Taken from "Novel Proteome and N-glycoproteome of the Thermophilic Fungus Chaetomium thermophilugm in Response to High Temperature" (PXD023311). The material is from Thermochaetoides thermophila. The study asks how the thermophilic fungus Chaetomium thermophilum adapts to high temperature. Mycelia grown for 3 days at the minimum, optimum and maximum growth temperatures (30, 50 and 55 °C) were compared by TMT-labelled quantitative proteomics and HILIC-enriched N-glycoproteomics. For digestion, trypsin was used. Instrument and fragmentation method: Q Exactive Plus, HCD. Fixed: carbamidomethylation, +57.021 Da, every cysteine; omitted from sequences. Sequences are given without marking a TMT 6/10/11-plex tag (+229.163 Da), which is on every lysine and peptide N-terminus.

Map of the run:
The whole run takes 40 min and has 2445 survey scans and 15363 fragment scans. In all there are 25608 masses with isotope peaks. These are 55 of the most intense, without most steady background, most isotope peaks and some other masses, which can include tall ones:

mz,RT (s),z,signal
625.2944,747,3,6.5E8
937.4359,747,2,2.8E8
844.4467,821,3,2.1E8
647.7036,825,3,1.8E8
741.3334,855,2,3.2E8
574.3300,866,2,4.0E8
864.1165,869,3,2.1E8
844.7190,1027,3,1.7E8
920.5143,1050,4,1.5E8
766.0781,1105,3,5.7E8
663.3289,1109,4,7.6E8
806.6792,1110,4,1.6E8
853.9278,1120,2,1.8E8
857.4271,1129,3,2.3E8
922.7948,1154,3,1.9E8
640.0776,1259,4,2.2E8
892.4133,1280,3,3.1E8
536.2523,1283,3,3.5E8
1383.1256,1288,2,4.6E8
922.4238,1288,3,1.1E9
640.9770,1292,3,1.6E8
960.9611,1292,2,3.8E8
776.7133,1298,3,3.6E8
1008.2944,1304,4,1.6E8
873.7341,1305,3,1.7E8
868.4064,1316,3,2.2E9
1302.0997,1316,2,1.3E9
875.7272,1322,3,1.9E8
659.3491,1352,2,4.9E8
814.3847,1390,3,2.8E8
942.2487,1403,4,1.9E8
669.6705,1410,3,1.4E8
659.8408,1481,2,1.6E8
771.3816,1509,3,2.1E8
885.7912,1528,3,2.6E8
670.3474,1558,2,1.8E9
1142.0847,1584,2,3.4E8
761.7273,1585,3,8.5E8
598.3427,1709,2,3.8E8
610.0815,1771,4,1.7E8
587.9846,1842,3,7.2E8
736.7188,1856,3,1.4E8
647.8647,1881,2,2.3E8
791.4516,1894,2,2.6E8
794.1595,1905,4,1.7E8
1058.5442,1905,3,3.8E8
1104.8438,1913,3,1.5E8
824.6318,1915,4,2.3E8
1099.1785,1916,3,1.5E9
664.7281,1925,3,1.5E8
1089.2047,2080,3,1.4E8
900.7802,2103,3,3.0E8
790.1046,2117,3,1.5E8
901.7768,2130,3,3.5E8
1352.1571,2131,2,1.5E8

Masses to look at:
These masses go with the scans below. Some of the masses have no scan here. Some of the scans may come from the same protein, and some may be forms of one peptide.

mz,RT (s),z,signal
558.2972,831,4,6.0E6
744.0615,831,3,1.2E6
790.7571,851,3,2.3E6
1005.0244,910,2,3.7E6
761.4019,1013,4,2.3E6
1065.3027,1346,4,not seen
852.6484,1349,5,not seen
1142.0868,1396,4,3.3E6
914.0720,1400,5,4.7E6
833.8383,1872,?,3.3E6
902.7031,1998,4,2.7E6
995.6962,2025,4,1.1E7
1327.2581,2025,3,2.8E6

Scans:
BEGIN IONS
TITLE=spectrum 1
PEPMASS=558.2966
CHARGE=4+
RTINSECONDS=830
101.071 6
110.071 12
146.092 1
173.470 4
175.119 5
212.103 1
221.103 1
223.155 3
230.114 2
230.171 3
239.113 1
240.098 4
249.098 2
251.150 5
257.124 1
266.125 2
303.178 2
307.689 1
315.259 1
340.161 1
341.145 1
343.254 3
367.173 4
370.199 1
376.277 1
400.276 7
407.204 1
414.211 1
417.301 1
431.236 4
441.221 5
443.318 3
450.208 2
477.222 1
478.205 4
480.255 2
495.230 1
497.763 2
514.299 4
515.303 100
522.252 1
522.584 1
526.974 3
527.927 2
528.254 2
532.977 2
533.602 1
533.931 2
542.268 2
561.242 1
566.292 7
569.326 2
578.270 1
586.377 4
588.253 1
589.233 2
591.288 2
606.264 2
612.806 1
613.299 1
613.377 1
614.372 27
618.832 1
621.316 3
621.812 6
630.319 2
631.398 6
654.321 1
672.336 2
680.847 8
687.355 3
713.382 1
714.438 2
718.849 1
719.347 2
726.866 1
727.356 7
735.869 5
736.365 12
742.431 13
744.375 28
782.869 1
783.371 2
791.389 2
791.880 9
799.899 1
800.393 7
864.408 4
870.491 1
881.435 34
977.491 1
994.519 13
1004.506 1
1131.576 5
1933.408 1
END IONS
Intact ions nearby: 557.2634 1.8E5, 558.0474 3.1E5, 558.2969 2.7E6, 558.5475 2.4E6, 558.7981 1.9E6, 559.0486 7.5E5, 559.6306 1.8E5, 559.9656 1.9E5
Explained peaks:
m/z 175.119: y(1) +R
m/z 303.178: y(2) +Q
m/z 431.236: y(3) +Q
m/z 687.355: y(5) +QQ
m/z 744.375: y(6) +G
m/z 881.435: y(7) +H
m/z 441.221: y(7)(2+)
m/z 994.519: y(8) +L
m/z 497.763: y(8)(2+)
m/z 1131.576: y(9) +H
m/z 566.292: y(9)(2+)
m/z 630.319: y(10)(2+) +Q
m/z 680.847: y(11)(2+) +T
m/z 343.254: b(1) +L
m/z 400.276: b(2) +G
m/z 515.303: b(3) +D
m/z 614.372: b(4) +V
m/z 742.431: b(5) +Q
m/z 870.491: b(6) +Q
m/z 618.832: b(9)(2+) +TQH
m/z 414.211: y(3)-NH3
m/z 542.268: y(4)-NH3
m/z 727.356: y(6)-NH3
m/z 864.408: y(7)-NH3
m/z 977.491: y(8)-NH3
m/z 621.812: y(10)-NH3(2+)
m/z 672.336: y(11)-NH3(2+)
m/z 735.869: y(12)-H2O(2+)
m/z 736.365: y(12)-NH3(2+)
m/z 799.899: y(13)-H2O(2+)
m/z 800.393: y(13)-NH3(2+)
m/z 315.259: a(1)
m/z 586.377: a(4)
m/z 714.438: a(5)
m/z 212.103: int. QT-H2O
m/z 223.155: int. HL-CO
m/z 230.114: int. QT
m/z 251.150: int. HL
m/z 257.124: int. QQ
m/z 266.125: int. QH
m/z 367.173: int. TQH
m/z 480.255: int. TQHL
m/z 495.230: int. QTQH
m/z 101.071: Imm-Q
m/z 110.071: Imm-H
m/z 230.171: intact tag
Potential peptides:
#1 LGDVQQTQHLHGQQQQR [0.99]
Protein: Putative phosphatidylinositol 4,5-bisphosphate protein (CTHT_0048290, G0SAZ0, Chaetomium thermophilum)

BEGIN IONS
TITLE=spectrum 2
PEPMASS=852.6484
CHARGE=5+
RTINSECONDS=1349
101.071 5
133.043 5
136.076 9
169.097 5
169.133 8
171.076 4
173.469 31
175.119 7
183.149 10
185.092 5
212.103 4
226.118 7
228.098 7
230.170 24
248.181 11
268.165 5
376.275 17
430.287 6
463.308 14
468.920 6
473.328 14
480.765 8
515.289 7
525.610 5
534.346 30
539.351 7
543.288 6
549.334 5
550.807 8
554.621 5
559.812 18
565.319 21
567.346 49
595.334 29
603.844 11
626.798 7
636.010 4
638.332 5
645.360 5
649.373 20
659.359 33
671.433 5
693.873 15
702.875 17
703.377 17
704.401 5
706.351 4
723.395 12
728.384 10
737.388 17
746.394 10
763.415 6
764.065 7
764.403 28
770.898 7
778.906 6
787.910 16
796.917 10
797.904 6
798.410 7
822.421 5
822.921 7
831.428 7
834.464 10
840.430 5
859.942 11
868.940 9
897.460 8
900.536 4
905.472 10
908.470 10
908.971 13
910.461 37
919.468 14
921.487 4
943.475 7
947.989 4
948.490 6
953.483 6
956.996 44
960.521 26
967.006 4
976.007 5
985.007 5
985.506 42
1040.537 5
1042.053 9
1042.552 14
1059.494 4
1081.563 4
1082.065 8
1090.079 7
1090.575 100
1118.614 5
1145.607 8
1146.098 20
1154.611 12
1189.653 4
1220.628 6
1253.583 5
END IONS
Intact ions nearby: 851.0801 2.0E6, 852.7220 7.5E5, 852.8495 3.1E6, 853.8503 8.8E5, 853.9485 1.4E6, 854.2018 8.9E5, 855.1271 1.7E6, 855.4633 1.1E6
Explained peaks:
m/z 376.275: y(1) +K
m/z 463.308: y(2) +S
m/z 534.346: y(3) +A
m/z 649.373: y(4) +D
m/z 764.403: y(5) +D
m/z 960.521: y(7) +PV
m/z 480.765: y(7)(2+)
m/z 723.395: y(11)(2+)
m/z 859.942: y(14)(2+) +SAD
m/z 908.470: y(15)(2+) +P
m/z 956.996: y(16)(2+) +P
m/z 638.332: y(16)(3+)
m/z 985.506: y(17)(2+) +G
m/z 1042.053: y(18)(2+) +L
m/z 1090.575: y(19)(2+) +P
m/z 1154.611: y(20)(2+) +Q
m/z 430.287: b(2) +LS
m/z 567.346: b(3) +H
m/z 1118.614: b(9)
m/z 559.812: b(9)(2+)
m/z 1189.653: b(10) +A
m/z 595.334: b(10)(2+)
m/z 659.359: b(11)(2+) +Q
m/z 702.875: b(12)(2+) +S
m/z 746.394: b(13)(2+) +S
m/z 796.917: b(14)(2+) +T
m/z 840.430: b(15)(2+) +S
m/z 868.940: b(16)(2+) +G
m/z 919.468: b(17)(2+) +T
m/z 976.007: b(18)(2+) +I
m/z 947.989: y(16)-H2O(2+)
m/z 948.490: y(16)-NH3(2+)
m/z 1081.563: y(19)-H2O(2+)
m/z 1082.065: y(19)-NH3(2+)
m/z 1145.607: y(20)-H2O(2+)
m/z 1146.098: y(20)-NH3(2+)
m/z 549.334: b(3)-H2O
m/z 515.289: b(8)-H2O(2+)
m/z 550.807: b(9)-H2O(2+)
m/z 693.873: b(12)-H2O(2+)
m/z 737.388: b(13)-H2O(2+)
m/z 787.910: b(14)-H2O(2+)
m/z 831.428: b(15)-H2O(2+)
m/z 910.461: b(17)-H2O(2+)
m/z 967.006: b(18)-H2O(2+)
m/z 539.351: a(3)
m/z 185.092: int. PS
m/z 226.118: int. PQ
m/z 268.165: int. PLG
m/z 101.071: Imm-Q
m/z 230.170: intact tag
m/z 703.377: b(12)(2+) iso1
m/z 908.971: y(15)(2+) iso1
m/z 1042.552: y(18)(2+) iso1
Potential peptides:
#1 LSHPPQGTAAQSSTSGTIQPLGPPSADRETVPVDDASK as its M+1 isotope [0.90]
#2 LSHPPQGTAAQSSTSGTIQ(+0.98)PLGPPSADRETVPVDDASK [0.05]
Protein: Calcium channel YVC1-like C-terminal transmembrane domain-containing protein (CTHT_0036450, G0S7D3, Chaetomium thermophilum)

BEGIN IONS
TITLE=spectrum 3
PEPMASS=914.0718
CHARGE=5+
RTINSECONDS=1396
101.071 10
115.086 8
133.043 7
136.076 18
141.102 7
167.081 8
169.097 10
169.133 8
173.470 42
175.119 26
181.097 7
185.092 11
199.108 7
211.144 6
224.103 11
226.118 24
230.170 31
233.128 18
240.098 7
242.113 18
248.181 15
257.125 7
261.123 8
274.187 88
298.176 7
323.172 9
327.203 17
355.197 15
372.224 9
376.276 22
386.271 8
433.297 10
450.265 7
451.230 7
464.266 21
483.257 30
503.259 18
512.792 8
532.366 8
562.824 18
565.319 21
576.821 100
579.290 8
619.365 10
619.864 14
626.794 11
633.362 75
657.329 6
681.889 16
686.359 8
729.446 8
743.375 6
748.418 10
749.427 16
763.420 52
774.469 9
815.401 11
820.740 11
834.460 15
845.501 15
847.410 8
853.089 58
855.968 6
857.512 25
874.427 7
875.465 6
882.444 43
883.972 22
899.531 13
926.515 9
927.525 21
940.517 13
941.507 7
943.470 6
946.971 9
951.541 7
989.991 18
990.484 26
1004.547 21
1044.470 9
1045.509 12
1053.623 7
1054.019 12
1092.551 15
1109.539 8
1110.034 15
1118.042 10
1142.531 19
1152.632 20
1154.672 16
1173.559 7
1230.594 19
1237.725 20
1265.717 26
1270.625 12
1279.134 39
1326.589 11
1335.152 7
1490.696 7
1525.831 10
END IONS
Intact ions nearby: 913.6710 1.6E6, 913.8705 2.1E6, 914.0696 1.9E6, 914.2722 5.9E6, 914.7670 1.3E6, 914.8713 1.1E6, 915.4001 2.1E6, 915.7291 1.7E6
Explained peaks:
m/z 175.119: y(1) +R
m/z 274.187: y(2) +V
m/z 503.259: y(4) +ND
m/z 1044.470: y(9)
m/z 882.444: y(15)(2+)
m/z 989.991: y(17)(2+) +SQ
m/z 1054.019: y(18)(2+) +Q
m/z 1118.042: y(19)(2+) +Q
m/z 1230.594: y(21)(2+) +PQ
m/z 820.740: y(21)(3+)
m/z 1279.134: y(22)(2+) +P
m/z 853.089: y(22)(3+)
m/z 386.271: b(1) +R
m/z 927.525: b(8)
m/z 464.266: b(8)(2+)
m/z 512.792: b(9)(2+) +P
m/z 1152.632: b(10) +Q
m/z 576.821: b(10)(2+)
m/z 1265.717: b(11) +L
m/z 633.362: b(11)(2+)
m/z 681.889: b(12)(2+) +P
m/z 1525.831: b(13) +Y
m/z 763.420: b(13)(2+)
m/z 883.972: b(16)(2+) +PSG
m/z 940.517: b(17)(2+) +L
m/z 1004.547: b(18)(2+) +Q
m/z 1045.509: y(18)-NH3(2+)
m/z 1109.539: y(19)-NH3(2+)
m/z 1173.559: y(20)-NH3(2+)
m/z 1270.625: y(22)-NH3(2+)
m/z 875.465: b(16)-NH3(2+)
m/z 899.531: a(8)
m/z 1237.725: a(11)
m/z 141.102: int. PA-CO
m/z 167.081: int. PS-H2O
m/z 169.097: int. PA
m/z 185.092: int. PS
m/z 211.144: int. LP
m/z 224.103: int. PSG-H2O
m/z 226.118: int. PQ
m/z 233.128: int. PY-CO
m/z 242.113: int. PSG
m/z 257.125: int. QQ
m/z 261.123: int. PY
m/z 323.172: int. QPP
m/z 355.197: int. PSGL
m/z 451.230: int. QPPQ
m/z 483.257: int. PSGLQ
m/z 579.290: int. PPQQQ
m/z 101.071: Imm-Q
m/z 136.076: Imm-Y
m/z 230.170: intact tag
m/z 990.484: y(17)(2+) iso1
m/z 1110.034: y(19)-NH3(2+) iso1
Potential peptides:
#1 RPAGTGSAPQLPYPSGLQPPQQQSQPLQQPRPNQSDNDVR as its M+2 isotope [0.85]
#2 other [0.15]
Protein: non-specific serine/threonine protein kinase (CTHT_0073340, G0SHT9, Chaetomium thermophilum)

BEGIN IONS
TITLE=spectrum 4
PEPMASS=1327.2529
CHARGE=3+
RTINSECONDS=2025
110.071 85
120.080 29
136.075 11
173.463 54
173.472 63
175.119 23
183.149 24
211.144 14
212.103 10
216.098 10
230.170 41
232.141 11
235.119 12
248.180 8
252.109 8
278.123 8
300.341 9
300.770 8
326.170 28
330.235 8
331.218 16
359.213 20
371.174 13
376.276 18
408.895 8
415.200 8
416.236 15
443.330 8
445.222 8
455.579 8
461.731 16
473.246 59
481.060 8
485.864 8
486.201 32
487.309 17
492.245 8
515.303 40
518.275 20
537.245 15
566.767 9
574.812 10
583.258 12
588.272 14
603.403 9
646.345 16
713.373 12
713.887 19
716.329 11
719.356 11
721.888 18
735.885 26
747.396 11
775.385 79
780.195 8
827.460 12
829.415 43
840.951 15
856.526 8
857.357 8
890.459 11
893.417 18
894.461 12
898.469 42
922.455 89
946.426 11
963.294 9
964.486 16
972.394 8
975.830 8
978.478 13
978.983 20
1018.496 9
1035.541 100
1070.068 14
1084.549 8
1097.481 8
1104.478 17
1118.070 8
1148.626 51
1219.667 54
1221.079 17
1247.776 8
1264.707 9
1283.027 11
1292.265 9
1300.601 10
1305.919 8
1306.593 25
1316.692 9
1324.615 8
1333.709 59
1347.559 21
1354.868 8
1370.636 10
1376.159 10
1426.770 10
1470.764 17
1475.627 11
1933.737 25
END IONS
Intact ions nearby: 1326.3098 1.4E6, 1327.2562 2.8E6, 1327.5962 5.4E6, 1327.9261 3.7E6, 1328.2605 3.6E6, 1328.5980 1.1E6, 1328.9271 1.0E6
Explained peaks:
m/z 175.119: y(1) +R
m/z 537.245: y(4) +QSM(+15.99)
m/z 893.417: y(7) +LQD
m/z 359.213: b(1) +E
m/z 416.236: b(2) +G
m/z 515.303: b(3) +V
m/z 646.345: b(4) +M
m/z 775.385: b(5) +E
m/z 922.455: b(6) +F
m/z 1035.541: b(7) +L
m/z 1148.626: b(8) +L
m/z 1219.667: b(9) +A
m/z 1333.709: b(10) +N
m/z 1470.764: b(11) +H
m/z 735.885: b(11)(2+)
m/z 840.951: b(13)(2+) +PL
m/z 898.469: b(14)(2+) +D
m/z 978.478: b(15)(2+) +C
m/z 1221.079: b(19)(2+)
m/z 473.246: y(4)-CH4SO
m/z 588.272: y(5)-CH4SO
m/z 716.329: y(6)-CH4SO
m/z 829.415: y(7)-CH4SO
m/z 1104.478: y(9)-CH4SO
m/z 1347.559: y(12)-CH4SO
m/z 1475.627: y(13)-CH4SO
m/z 1018.496: b(16)-NH3(2+)
m/z 331.218: a(1)
m/z 487.309: a(3)
m/z 747.396: a(5)
m/z 894.461: a(6)
m/z 1305.919: precursor-CH4SO(3+)
m/z 183.149: int. PL-CO
m/z 211.144: int. PL
m/z 216.098: int. QS
m/z 235.119: int. HP
m/z 252.109: int. NH
m/z 326.170: int. PLD
m/z 371.174: int. CPI
m/z 486.201: int. PLDC
m/z 583.258: int. PLDCP
m/z 110.071: Imm-H
m/z 120.080: Imm-F
m/z 230.170: intact tag
m/z 978.983: b(15)(2+) iso1
Potential peptides:
#1 EGVMEFLLANHPLDCPICDQGGECDLQDQSM(+15.99)R [0.99]
Protein: NADH-ubiquinone oxidoreductase 78 kDa subunit, mitochondrial (CTHT_0005960, G0RYA1, Chaetomium thermophilum)

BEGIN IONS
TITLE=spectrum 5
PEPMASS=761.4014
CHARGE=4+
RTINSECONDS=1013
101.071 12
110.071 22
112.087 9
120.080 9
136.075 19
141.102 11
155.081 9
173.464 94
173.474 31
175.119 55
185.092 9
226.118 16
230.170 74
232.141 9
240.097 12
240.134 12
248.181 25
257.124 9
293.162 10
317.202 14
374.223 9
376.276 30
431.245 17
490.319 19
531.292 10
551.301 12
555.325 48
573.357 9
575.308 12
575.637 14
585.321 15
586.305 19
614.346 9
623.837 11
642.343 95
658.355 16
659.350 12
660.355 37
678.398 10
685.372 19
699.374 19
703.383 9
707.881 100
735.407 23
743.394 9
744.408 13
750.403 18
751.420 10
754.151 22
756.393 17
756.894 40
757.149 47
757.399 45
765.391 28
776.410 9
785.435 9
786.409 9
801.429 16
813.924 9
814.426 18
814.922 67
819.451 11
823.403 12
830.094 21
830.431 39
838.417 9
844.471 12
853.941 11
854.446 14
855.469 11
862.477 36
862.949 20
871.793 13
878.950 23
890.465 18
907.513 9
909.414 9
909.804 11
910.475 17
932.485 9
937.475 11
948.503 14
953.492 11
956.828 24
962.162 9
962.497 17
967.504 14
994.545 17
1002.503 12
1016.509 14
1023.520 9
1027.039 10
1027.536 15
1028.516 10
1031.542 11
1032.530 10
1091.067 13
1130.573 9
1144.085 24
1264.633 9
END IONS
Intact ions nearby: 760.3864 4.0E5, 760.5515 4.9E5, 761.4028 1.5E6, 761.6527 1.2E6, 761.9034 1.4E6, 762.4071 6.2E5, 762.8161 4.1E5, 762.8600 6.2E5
Explained peaks:
m/z 175.119: y(1) +R
m/z 555.325: y(5)
m/z 707.881: y(13)(2+)
m/z 765.391: y(14)(2+) +N(+0.98)
m/z 813.924: y(15)(2+) +P
m/z 890.465: y(26)(3+)
m/z 317.202: b(1) +S
m/z 374.223: b(2) +G
m/z 431.245: b(3) +G
m/z 585.321: b(5) +PG
m/z 642.343: b(6) +G
m/z 660.355: b(12)(2+)
m/z 814.922: b(15)(2+) +PPN(+0.98)
m/z 878.950: b(16)(2+) +Q
m/z 1016.509: b(18)(2+) +FQ
m/z 830.094: b(23)(3+)
m/z 956.828: b(27)(3+)
m/z 751.420: y(7)-NH3
m/z 907.513: y(9)-NH3
m/z 994.545: y(10)-NH3
m/z 699.374: y(13)-NH3(2+)
m/z 756.393: y(14)-H2O(2+)
m/z 853.941: y(16)-NH3(2+)
m/z 967.504: y(18)-NH3(2+)
m/z 1031.542: y(19)-NH3(2+)
m/z 1144.085: y(21)-NH3(2+)
m/z 614.346: a(6)
m/z 756.894: precursor-H2O(4+)
m/z 757.149: precursor-NH3(4+)
m/z 155.081: int. GP
m/z 226.118: int. PQ
m/z 257.124: int. QQ
m/z 101.071: Imm-Q
m/z 112.087: Imm-R-NH3
m/z 120.080: Imm-F
m/z 230.170: intact tag
m/z 757.399: precursor-NH3(4+) iso1
m/z 830.431: b(23)(3+) iso1
m/z 854.446: y(16)-NH3(2+) iso1
Potential peptides:
#1 SGGPGGPPQQARPPN(+0.98)QFQSGVGRPPVSR [0.90]
Protein: RAD52 homolog (CTHT_0062790, G0SE80, Chaetomium thermophilum)

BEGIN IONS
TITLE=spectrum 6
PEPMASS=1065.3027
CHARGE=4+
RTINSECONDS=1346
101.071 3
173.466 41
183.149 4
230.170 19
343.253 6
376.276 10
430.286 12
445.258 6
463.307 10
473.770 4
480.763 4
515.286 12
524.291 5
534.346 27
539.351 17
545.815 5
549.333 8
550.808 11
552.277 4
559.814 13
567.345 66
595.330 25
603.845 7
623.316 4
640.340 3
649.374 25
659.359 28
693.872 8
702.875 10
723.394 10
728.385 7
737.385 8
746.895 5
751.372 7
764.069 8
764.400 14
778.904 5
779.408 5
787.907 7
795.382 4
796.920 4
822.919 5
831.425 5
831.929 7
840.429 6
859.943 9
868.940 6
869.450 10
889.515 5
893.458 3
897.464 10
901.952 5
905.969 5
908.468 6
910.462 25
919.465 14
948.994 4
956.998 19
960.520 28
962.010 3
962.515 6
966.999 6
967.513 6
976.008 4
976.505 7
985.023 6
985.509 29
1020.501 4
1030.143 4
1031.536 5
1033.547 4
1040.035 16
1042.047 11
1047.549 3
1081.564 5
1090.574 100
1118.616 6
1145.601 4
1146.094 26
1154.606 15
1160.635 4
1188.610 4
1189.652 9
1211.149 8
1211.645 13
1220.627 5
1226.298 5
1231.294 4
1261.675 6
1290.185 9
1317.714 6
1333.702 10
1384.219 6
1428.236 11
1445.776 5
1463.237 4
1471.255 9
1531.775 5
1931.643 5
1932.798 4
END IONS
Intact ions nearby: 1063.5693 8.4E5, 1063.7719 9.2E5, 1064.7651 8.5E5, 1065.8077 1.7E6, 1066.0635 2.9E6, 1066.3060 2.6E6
Explained peaks:
m/z 376.276: y(1) +K
m/z 463.307: y(2) +S
m/z 534.346: y(3) +A
m/z 649.374: y(4) +D
m/z 764.400: y(5) +D
m/z 960.520: y(7) +PV
m/z 480.763: y(7)(2+)
m/z 1160.635: y(9) +TV
m/z 1445.776: y(11) +RE
m/z 723.394: y(11)(2+)
m/z 859.943: y(14)(2+) +SAD
m/z 908.468: y(15)(2+) +P
m/z 956.998: y(16)(2+) +P
m/z 985.509: y(17)(2+) +G
m/z 1042.047: y(18)(2+) +L
m/z 1090.574: y(19)(2+) +P
m/z 1154.606: y(20)(2+) +Q
m/z 1211.149: y(21)(2+) +I
m/z 1261.675: y(22)(2+) +T
m/z 1290.185: y(23)(2+) +G
m/z 1333.702: y(24)(2+) +S
m/z 1384.219: y(25)(2+) +T
m/z 1471.255: y(27)(2+) +SS
m/z 1231.294: y(35)(3+)
m/z 343.253: b(1) +L
m/z 430.286: b(2) +S
m/z 567.345: b(3) +H
m/z 889.515: b(6) +PPQ
m/z 445.258: b(6)(2+)
m/z 473.770: b(7)(2+) +G
m/z 524.291: b(8)(2+) +T
m/z 1118.616: b(9) +A
m/z 559.814: b(9)(2+)
m/z 1189.652: b(10) +A
m/z 595.330: b(10)(2+)
m/z 1317.714: b(11) +Q
m/z 659.359: b(11)(2+)
m/z 702.875: b(12)(2+) +S
m/z 796.920: b(14)(2+) +ST
m/z 840.429: b(15)(2+) +S
m/z 868.940: b(16)(2+) +G
m/z 919.465: b(17)(2+) +T
m/z 976.008: b(18)(2+) +I
m/z 1040.035: b(19)(2+) +Q
m/z 976.505: y(17)-H2O(2+)
m/z 1081.564: y(19)-H2O(2+)
m/z 1145.601: y(20)-H2O(2+)
m/z 1146.094: y(20)-NH3(2+)
m/z 549.333: b(3)-H2O
m/z 515.286: b(8)-H2O(2+)
m/z 550.808: b(9)-H2O(2+)
m/z 693.872: b(12)-H2O(2+)
m/z 737.385: b(13)-H2O(2+)
m/z 787.907: b(14)-H2O(2+)
m/z 831.425: b(15)-H2O(2+)
m/z 910.462: b(17)-H2O(2+)
m/z 966.999: b(18)-H2O(2+)
m/z 1031.536: b(19)-NH3(2+)
m/z 539.351: a(3)
m/z 552.277: int. PPQGTA
m/z 101.071: Imm-Q
m/z 230.170: intact tag
m/z 831.929: b(15)-H2O(2+) iso1
m/z 1211.645: y(21)(2+) iso1
Potential peptides:
#1 LSHPPQGTAAQSSTSGTIQPLGPPSADRETVPVDDASK [0.99]
Protein: Calcium channel YVC1-like C-terminal transmembrane domain-containing protein (CTHT_0036450, G0S7D3, Chaetomium thermophilum)

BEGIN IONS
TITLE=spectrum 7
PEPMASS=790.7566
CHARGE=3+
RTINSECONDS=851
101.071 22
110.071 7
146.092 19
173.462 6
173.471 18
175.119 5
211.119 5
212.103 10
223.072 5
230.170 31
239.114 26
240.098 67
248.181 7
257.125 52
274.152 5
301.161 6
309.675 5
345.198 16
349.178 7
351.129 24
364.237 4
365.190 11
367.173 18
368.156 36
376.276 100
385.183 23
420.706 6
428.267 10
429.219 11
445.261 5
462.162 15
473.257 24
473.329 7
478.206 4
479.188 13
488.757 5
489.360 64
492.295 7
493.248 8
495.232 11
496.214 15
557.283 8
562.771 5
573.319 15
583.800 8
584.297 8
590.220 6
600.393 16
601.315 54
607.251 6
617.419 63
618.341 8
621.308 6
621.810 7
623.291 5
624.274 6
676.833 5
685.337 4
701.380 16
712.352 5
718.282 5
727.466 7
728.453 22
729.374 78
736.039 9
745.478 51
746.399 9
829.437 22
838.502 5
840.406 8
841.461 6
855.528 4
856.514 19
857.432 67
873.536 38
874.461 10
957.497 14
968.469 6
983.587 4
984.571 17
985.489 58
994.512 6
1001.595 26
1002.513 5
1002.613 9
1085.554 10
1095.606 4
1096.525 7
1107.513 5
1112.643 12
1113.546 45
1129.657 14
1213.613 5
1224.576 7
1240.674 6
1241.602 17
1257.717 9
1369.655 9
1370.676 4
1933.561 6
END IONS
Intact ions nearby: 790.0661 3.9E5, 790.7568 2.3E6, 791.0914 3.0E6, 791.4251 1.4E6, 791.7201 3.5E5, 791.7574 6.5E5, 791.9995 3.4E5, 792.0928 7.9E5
Explained peaks:
m/z 376.276: y(1) +K
m/z 489.360: y(2) +L
m/z 617.419: y(3) +Q
m/z 745.478: y(4) +Q
m/z 873.536: y(5) +Q
m/z 1001.595: y(6) +Q
m/z 1129.657: y(7) +Q
m/z 1257.717: y(8) +Q
m/z 345.198: b(1) +D
m/z 473.257: b(2) +Q
m/z 601.315: b(3) +Q
m/z 729.374: b(4) +Q
m/z 857.432: b(5) +Q
m/z 985.489: b(6) +Q
m/z 1113.546: b(7) +Q
m/z 1241.602: b(8) +Q
m/z 1369.655: b(9) +Q
m/z 600.393: y(3)-NH3
m/z 727.466: y(4)-H2O
m/z 728.453: y(4)-NH3
m/z 856.514: y(5)-NH3
m/z 984.571: y(6)-NH3
m/z 712.352: b(4)-NH3
m/z 840.406: b(5)-NH3
m/z 968.469: b(6)-NH3
m/z 1096.525: b(7)-NH3
m/z 1224.576: b(8)-NH3
m/z 445.261: a(2)
m/z 573.319: a(3)
m/z 701.380: a(4)
m/z 829.437: a(5)
m/z 957.497: a(6)
m/z 1085.554: a(7)
m/z 1213.613: a(8)
m/z 257.125: int. QQ
m/z 385.183: int. QQQ
m/z 101.071: Imm-Q
m/z 230.170: intact tag
Potential peptides:
#1 DQQQQQQQQQQQQLK [0.99]
Protein: RRM domain-containing protein (CTHT_0013040, G0S1B8, Chaetomium thermophilum)

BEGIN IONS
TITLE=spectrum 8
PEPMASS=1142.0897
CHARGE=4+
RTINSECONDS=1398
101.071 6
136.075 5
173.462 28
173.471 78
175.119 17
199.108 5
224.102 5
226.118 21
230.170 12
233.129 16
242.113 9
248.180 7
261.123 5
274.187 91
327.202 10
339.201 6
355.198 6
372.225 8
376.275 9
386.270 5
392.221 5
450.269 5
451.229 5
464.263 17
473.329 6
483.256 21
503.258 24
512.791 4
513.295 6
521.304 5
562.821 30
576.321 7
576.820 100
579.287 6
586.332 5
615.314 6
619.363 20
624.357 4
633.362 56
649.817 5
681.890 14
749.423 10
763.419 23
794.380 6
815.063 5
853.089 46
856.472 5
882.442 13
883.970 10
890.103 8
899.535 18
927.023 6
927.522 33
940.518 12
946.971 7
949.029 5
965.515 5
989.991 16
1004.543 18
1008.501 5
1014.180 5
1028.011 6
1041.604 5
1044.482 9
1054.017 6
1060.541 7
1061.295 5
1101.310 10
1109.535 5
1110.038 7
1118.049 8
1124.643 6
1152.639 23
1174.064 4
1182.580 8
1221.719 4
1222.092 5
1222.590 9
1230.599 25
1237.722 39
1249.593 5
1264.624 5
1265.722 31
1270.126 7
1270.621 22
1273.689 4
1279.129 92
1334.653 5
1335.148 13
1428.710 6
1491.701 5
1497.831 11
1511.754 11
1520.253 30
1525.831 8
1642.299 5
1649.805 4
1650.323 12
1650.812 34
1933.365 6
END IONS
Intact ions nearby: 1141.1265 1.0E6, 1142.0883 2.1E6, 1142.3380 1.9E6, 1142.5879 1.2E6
Explained peaks:
m/z 175.119: y(1) +R
m/z 274.187: y(2) +V
m/z 503.258: y(4) +ND
m/z 1044.482: y(9)
m/z 882.442: y(15)(2+)
m/z 989.991: y(17)(2+) +SQ
m/z 1054.017: y(18)(2+) +Q
m/z 1118.049: y(19)(2+) +Q
m/z 1230.599: y(21)(2+) +PQ
m/z 1279.129: y(22)(2+) +P
m/z 853.089: y(22)(3+)
m/z 1520.253: y(27)(2+)
m/z 1650.323: y(29)(2+) +PY
m/z 386.270: b(1) +R
m/z 927.522: b(8)
m/z 464.263: b(8)(2+)
m/z 512.791: b(9)(2+) +P
m/z 1152.639: b(10) +Q
m/z 576.820: b(10)(2+)
m/z 1265.722: b(11) +L
m/z 633.362: b(11)(2+)
m/z 681.890: b(12)(2+) +P
m/z 1525.831: b(13) +Y
m/z 763.419: b(13)(2+)
m/z 883.970: b(16)(2+) +PSG
m/z 940.518: b(17)(2+) +L
m/z 1004.543: b(18)(2+) +Q
m/z 1649.805: y(14)-NH3
m/z 1109.535: y(19)-NH3(2+)
m/z 1222.092: y(21)-NH3(2+)
m/z 1270.126: y(22)-H2O(2+)
m/z 1270.621: y(22)-NH3(2+)
m/z 1334.653: y(23)-NH3(2+)
m/z 1511.754: y(27)-NH3(2+)
m/z 624.357: b(11)-H2O(2+)
m/z 1124.643: a(10)
m/z 1237.722: a(11)
m/z 1497.831: a(13)
m/z 224.102: int. PSG-H2O
m/z 226.118: int. PQ
m/z 233.129: int. PY-CO
m/z 242.113: int. PSG
m/z 261.123: int. PY
m/z 339.201: int. PQL
m/z 355.198: int. PSGL
m/z 451.229: int. QPPQ
m/z 483.256: int. PSGLQ
m/z 579.287: int. PPQQQ
m/z 615.314: int. PYPSGL
m/z 101.071: Imm-Q
m/z 136.075: Imm-Y
m/z 230.170: intact tag
m/z 513.295: b(9)(2+) iso1
m/z 1110.038: y(19)-NH3(2+) iso1
m/z 1222.590: y(21)-NH3(2+) iso1
m/z 1335.148: y(23)-NH3(2+) iso1
m/z 1650.812: y(29)(2+) iso1
Potential peptides:
#1 RPAGTGSAPQLPYPSGLQPPQQQSQPLQQPRPNQSDNDVR as its M+1 isotope [0.99]
Protein: non-specific serine/threonine protein kinase (CTHT_0073340, G0SHT9, Chaetomium thermophilum)

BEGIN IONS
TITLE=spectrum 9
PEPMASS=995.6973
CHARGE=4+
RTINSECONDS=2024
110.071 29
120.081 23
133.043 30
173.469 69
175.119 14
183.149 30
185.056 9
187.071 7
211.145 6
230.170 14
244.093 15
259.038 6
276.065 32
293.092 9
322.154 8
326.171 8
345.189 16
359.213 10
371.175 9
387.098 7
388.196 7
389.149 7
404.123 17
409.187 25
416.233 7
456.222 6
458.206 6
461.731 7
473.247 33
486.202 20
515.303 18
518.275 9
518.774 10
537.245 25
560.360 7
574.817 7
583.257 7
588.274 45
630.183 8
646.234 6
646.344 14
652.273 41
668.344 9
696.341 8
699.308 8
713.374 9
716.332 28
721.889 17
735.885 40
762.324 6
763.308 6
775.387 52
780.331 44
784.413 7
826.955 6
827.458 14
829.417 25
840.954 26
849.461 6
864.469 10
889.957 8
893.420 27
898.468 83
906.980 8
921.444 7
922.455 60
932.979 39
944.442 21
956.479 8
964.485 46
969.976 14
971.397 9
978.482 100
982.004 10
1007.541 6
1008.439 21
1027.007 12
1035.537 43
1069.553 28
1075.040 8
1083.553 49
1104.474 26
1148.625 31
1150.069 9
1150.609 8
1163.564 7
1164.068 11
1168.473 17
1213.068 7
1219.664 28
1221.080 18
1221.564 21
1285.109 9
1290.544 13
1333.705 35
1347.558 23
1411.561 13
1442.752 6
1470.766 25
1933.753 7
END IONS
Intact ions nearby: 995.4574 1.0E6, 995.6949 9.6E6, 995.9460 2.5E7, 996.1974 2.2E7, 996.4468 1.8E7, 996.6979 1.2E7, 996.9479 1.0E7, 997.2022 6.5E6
The same neutral mass as scan 4, in a different charge state and at about the same time. The peaks in common include that scan's b(11)(2+), b(13)(2+), b(14)(2+), b(15)(2+), b(19)(2+), y(1), y(4) and y(7).
Explained peaks:
m/z 175.119: y(1) +R
m/z 322.154: y(2) +M(+15.99)
m/z 409.187: y(3) +S
m/z 537.245: y(4) +Q
m/z 652.273: y(5) +D
m/z 780.331: y(6) +Q
m/z 893.420: y(7) +L
m/z 1008.439: y(8) +D
m/z 1168.473: y(9) +C
m/z 1411.561: y(12) +GGE
m/z 359.213: b(1) +E
m/z 416.233: b(2) +G
m/z 515.303: b(3) +V
m/z 646.344: b(4) +M
m/z 775.387: b(5) +E
m/z 922.455: b(6) +F
m/z 1035.537: b(7) +L
m/z 1148.625: b(8) +L
m/z 1219.664: b(9) +A
m/z 1333.705: b(10) +N
m/z 1470.766: b(11) +H
m/z 735.885: b(11)(2+)
m/z 784.413: b(12)(2+) +P
m/z 840.954: b(13)(2+) +L
m/z 898.468: b(14)(2+) +D
m/z 978.482: b(15)(2+) +C
m/z 1027.007: b(16)(2+) +P
m/z 1083.553: b(17)(2+) +I
m/z 1163.564: b(18)(2+) +C
m/z 1221.080: b(19)(2+) +D
m/z 1285.109: b(20)(2+) +Q
m/z 345.189: y(3)-CH4SO
m/z 473.247: y(4)-CH4SO
m/z 588.274: y(5)-CH4SO
m/z 716.332: y(6)-CH4SO
m/z 762.324: y(6)-H2O
m/z 763.308: y(6)-NH3
m/z 829.417: y(7)-CH4SO
m/z 944.442: y(8)-CH4SO
m/z 1104.474: y(9)-CH4SO
m/z 1290.544: y(11)-CH4SO
m/z 1347.558: y(12)-CH4SO
m/z 889.957: b(14)-NH3(2+)
m/z 969.976: b(15)-NH3(2+)
m/z 1075.040: b(17)-NH3(2+)
m/z 1007.541: a(7)
m/z 183.149: int. PL-CO
m/z 187.071: int. GE
m/z 211.145: int. PL
m/z 244.093: int. DQ
m/z 276.065: int. DC
m/z 326.171: int. PLD
m/z 371.175: int. CPI
m/z 389.149: int. LDC
m/z 404.123: int. CDQ
m/z 486.202: int. PLDC
m/z 583.257: int. PLDCP
m/z 696.341: int. PLDCPI
m/z 110.071: Imm-H
m/z 120.081: Imm-F
m/z 133.043: Imm-C(cam)
m/z 230.170: intact tag
m/z 1164.068: b(18)(2+) iso1
Potential peptides:
#1 EGVMEFLLANHPLDCPICDQGGECDLQDQSM(+15.99)R [0.99]
Protein: NADH-ubiquinone oxidoreductase 78 kDa subunit, mitochondrial (CTHT_0005960, G0RYA1, Chaetomium thermophilum)

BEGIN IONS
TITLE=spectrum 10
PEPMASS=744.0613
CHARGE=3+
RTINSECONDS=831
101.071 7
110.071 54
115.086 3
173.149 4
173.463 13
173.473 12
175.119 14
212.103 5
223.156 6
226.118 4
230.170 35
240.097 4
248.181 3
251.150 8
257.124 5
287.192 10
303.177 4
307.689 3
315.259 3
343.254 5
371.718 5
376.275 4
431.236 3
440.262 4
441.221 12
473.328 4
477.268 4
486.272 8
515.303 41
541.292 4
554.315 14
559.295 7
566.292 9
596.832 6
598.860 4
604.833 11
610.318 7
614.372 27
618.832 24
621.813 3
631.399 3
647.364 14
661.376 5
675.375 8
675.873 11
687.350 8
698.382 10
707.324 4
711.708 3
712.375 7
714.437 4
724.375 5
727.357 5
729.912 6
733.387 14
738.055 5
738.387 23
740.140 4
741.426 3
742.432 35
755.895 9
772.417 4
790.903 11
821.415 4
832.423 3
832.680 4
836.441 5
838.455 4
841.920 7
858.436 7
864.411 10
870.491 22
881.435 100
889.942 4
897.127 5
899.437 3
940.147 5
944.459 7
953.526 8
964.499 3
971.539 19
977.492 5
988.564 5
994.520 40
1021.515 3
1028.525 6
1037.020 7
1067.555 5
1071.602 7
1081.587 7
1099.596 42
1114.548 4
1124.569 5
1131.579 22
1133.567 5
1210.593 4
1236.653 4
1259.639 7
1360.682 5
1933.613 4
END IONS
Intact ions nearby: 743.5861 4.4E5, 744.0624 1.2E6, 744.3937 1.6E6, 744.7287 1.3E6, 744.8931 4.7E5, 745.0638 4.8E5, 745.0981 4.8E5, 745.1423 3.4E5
The same neutral mass as scan 1, in a different charge state and at about the same time. The peaks in common include that scan's y(2), y(3), y(5), y(7), y(7)(2+), y(8), y(9) and y(9)(2+).
Explained peaks:
m/z 175.119: y(1) +R
m/z 303.177: y(2) +Q
m/z 431.236: y(3) +Q
m/z 559.295: y(4) +Q
m/z 687.350: y(5) +Q
m/z 881.435: y(7) +HG
m/z 441.221: y(7)(2+)
m/z 994.520: y(8) +L
m/z 1131.579: y(9) +H
m/z 566.292: y(9)(2+)
m/z 1259.639: y(10) +Q
m/z 1360.682: y(11) +T
m/z 858.436: y(14)(2+) +VQQ
m/z 944.459: y(16)(2+) +GD
m/z 343.254: b(1) +L
m/z 515.303: b(3) +GD
m/z 614.372: b(4) +V
m/z 742.432: b(5) +Q
m/z 870.491: b(6) +Q
m/z 971.539: b(7) +T
m/z 1099.596: b(8) +Q
m/z 1236.653: b(9) +H
m/z 618.832: b(9)(2+)
m/z 675.375: b(10)(2+) +L
m/z 772.417: b(12)(2+) +HG
m/z 836.441: b(13)(2+) +Q
m/z 964.499: b(15)(2+) +QQ
m/z 1028.525: b(16)(2+) +Q
m/z 727.357: y(6)-NH3
m/z 864.411: y(7)-NH3
m/z 977.492: y(8)-NH3
m/z 1114.548: y(9)-NH3
m/z 621.813: y(10)-NH3(2+)
m/z 953.526: b(7)-H2O
m/z 1081.587: b(8)-H2O
m/z 610.318: b(9)-NH3(2+)
m/z 315.259: a(1)
m/z 714.437: a(5)
m/z 1071.602: a(8)
m/z 738.055: precursor-H2O(3+)
m/z 738.387: precursor-NH3(3+)
m/z 223.156: int. HL-CO
m/z 251.150: int. HL
m/z 257.124: int. QQ
m/z 101.071: Imm-Q
m/z 110.071: Imm-H
m/z 230.170: intact tag
m/z 675.873: b(10)(2+) iso1
Potential peptides:
#1 LGDVQQTQHLHGQQQQR [0.99]
Protein: Putative phosphatidylinositol 4,5-bisphosphate protein (CTHT_0048290, G0SAZ0, Chaetomium thermophilum)

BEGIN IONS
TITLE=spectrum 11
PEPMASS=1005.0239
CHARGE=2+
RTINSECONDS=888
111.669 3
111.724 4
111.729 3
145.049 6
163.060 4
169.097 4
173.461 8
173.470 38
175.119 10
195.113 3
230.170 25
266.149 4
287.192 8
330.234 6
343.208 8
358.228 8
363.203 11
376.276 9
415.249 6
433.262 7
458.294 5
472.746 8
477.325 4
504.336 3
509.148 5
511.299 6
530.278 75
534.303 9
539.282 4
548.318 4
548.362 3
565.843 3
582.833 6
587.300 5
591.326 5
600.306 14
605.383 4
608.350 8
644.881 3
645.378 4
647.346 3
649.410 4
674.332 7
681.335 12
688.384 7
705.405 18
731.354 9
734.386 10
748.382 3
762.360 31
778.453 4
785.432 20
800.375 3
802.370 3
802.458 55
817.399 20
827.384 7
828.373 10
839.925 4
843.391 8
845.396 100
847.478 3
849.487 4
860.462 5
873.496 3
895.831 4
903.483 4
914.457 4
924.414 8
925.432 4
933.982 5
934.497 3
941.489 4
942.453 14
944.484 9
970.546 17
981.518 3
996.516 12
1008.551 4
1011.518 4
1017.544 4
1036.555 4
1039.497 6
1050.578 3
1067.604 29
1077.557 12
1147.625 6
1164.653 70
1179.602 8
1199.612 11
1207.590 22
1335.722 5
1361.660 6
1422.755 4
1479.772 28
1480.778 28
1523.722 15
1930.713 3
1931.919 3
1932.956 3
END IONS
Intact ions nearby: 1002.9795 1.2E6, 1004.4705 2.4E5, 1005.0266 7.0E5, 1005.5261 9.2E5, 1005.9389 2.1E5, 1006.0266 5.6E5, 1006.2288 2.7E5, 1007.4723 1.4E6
Explained peaks:
m/z 175.119: y(1) +R
m/z 343.208: y(3) +PA
m/z 511.299: y(5) +PA
m/z 608.350: y(6) +P
m/z 705.405: y(7) +P
m/z 802.458: y(8) +P
m/z 873.496: y(9) +A
m/z 970.546: y(10) +P
m/z 1067.604: y(11) +P
m/z 534.303: y(11)(2+)
m/z 1164.653: y(12) +P
m/z 582.833: y(12)(2+)
m/z 1335.722: y(14) +GN
m/z 1422.755: y(15) +S
m/z 1479.772: y(16) +G
m/z 287.192: b(1) +G
m/z 358.228: b(2) +A
m/z 415.249: b(3) +G
m/z 530.278: b(4) +N(+0.98)
m/z 587.300: b(5) +G
m/z 674.332: b(6) +S
m/z 731.354: b(7) +G
m/z 845.396: b(8) +N
m/z 942.453: b(9) +P
m/z 1039.497: b(10) +P
m/z 1207.590: b(12) +PA
m/z 591.326: y(6)-NH3
m/z 688.384: y(7)-NH3
m/z 785.432: y(8)-NH3
m/z 1050.578: y(11)-NH3
m/z 1147.625: y(12)-NH3
m/z 817.399: y(18)-H2O(2+)
m/z 827.384: b(8)-H2O
m/z 828.373: b(8)-NH3
m/z 925.432: b(9)-NH3
m/z 330.234: a(2)
m/z 914.457: a(9)
m/z 1179.602: a(12)
m/z 996.516: precursor-NH3(2+)
m/z 169.097: int. PA
m/z 195.113: int. PP
m/z 266.149: int. PPA
m/z 363.203: int. PPPA
m/z 230.170: intact tag
m/z 1480.778: y(16) iso1
Potential peptides:
#1 GAGN(+0.98)GSGNPPPAPPPPAPAR [0.99]
Protein: AAA+ ATPase domain-containing protein (CTHT_0001590, G0RZ38, Chaetomium thermophilum)

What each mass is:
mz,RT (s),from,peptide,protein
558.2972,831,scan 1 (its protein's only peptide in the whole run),LGDVQQTQHLHGQQQQR,"Putative phosphatidylinositol 4,5-bisphosphate protein (G0SAZ0) (rests on one peptide)"
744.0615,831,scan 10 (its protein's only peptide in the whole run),LGDVQQTQHLHGQQQQR,"Putative phosphatidylinositol 4,5-bisphosphate protein (G0SAZ0) (rests on one peptide)"
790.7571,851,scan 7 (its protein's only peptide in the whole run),DQQQQQQQQQQQQLK,RRM domain-containing protein (G0S1B8) (rests on one peptide)
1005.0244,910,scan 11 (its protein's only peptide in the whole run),GAGN(+0.98)GSGNPPPAPPPPAPAR,AAA+ ATPase domain-containing protein (G0RZ38) (rests on one peptide)
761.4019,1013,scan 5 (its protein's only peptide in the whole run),SGGPGGPPQQARPPN(+0.98)QFQSGVGRPPVSR,RAD52 homolog (G0SE80) (rests on one peptide)
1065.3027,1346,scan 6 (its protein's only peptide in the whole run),LSHPPQGTAAQSSTSGTIQPLGPPSADRETVPVDDASK,Calcium channel YVC1-like C-terminal transmembrane domain-containing protein (G0S7D3) (rests on one peptide)
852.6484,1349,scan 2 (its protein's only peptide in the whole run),LSHPPQGTAAQSSTSGTIQPLGPPSADRETVPVDDASK as its M+1 isotope,Calcium channel YVC1-like C-terminal transmembrane domain-containing protein (G0S7D3) (rests on one peptide)
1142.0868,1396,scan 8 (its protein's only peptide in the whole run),RPAGTGSAPQLPYPSGLQPPQQQSQPLQQPRPNQSDNDVR as its M+1 isotope,non-specific serine/threonine protein kinase (G0SHT9) (rests on one peptide)
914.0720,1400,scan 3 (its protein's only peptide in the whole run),RPAGTGSAPQLPYPSGLQPPQQQSQPLQQPRPNQSDNDVR as its M+2 isotope,non-specific serine/threonine protein kinase (G0SHT9) (rests on one peptide)
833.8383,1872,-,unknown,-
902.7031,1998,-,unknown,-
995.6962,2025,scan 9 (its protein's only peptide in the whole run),EGVMEFLLANHPLDCPICDQGGECDLQDQSM(+15.99)R,"NADH-ubiquinone oxidoreductase 78 kDa subunit, mitochondrial (G0RYA1) (rests on one peptide)"
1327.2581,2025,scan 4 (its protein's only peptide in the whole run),EGVMEFLLANHPLDCPICDQGGECDLQDQSM(+15.99)R,"NADH-ubiquinone oxidoreductase 78 kDa subunit, mitochondrial (G0RYA1) (rests on one peptide)"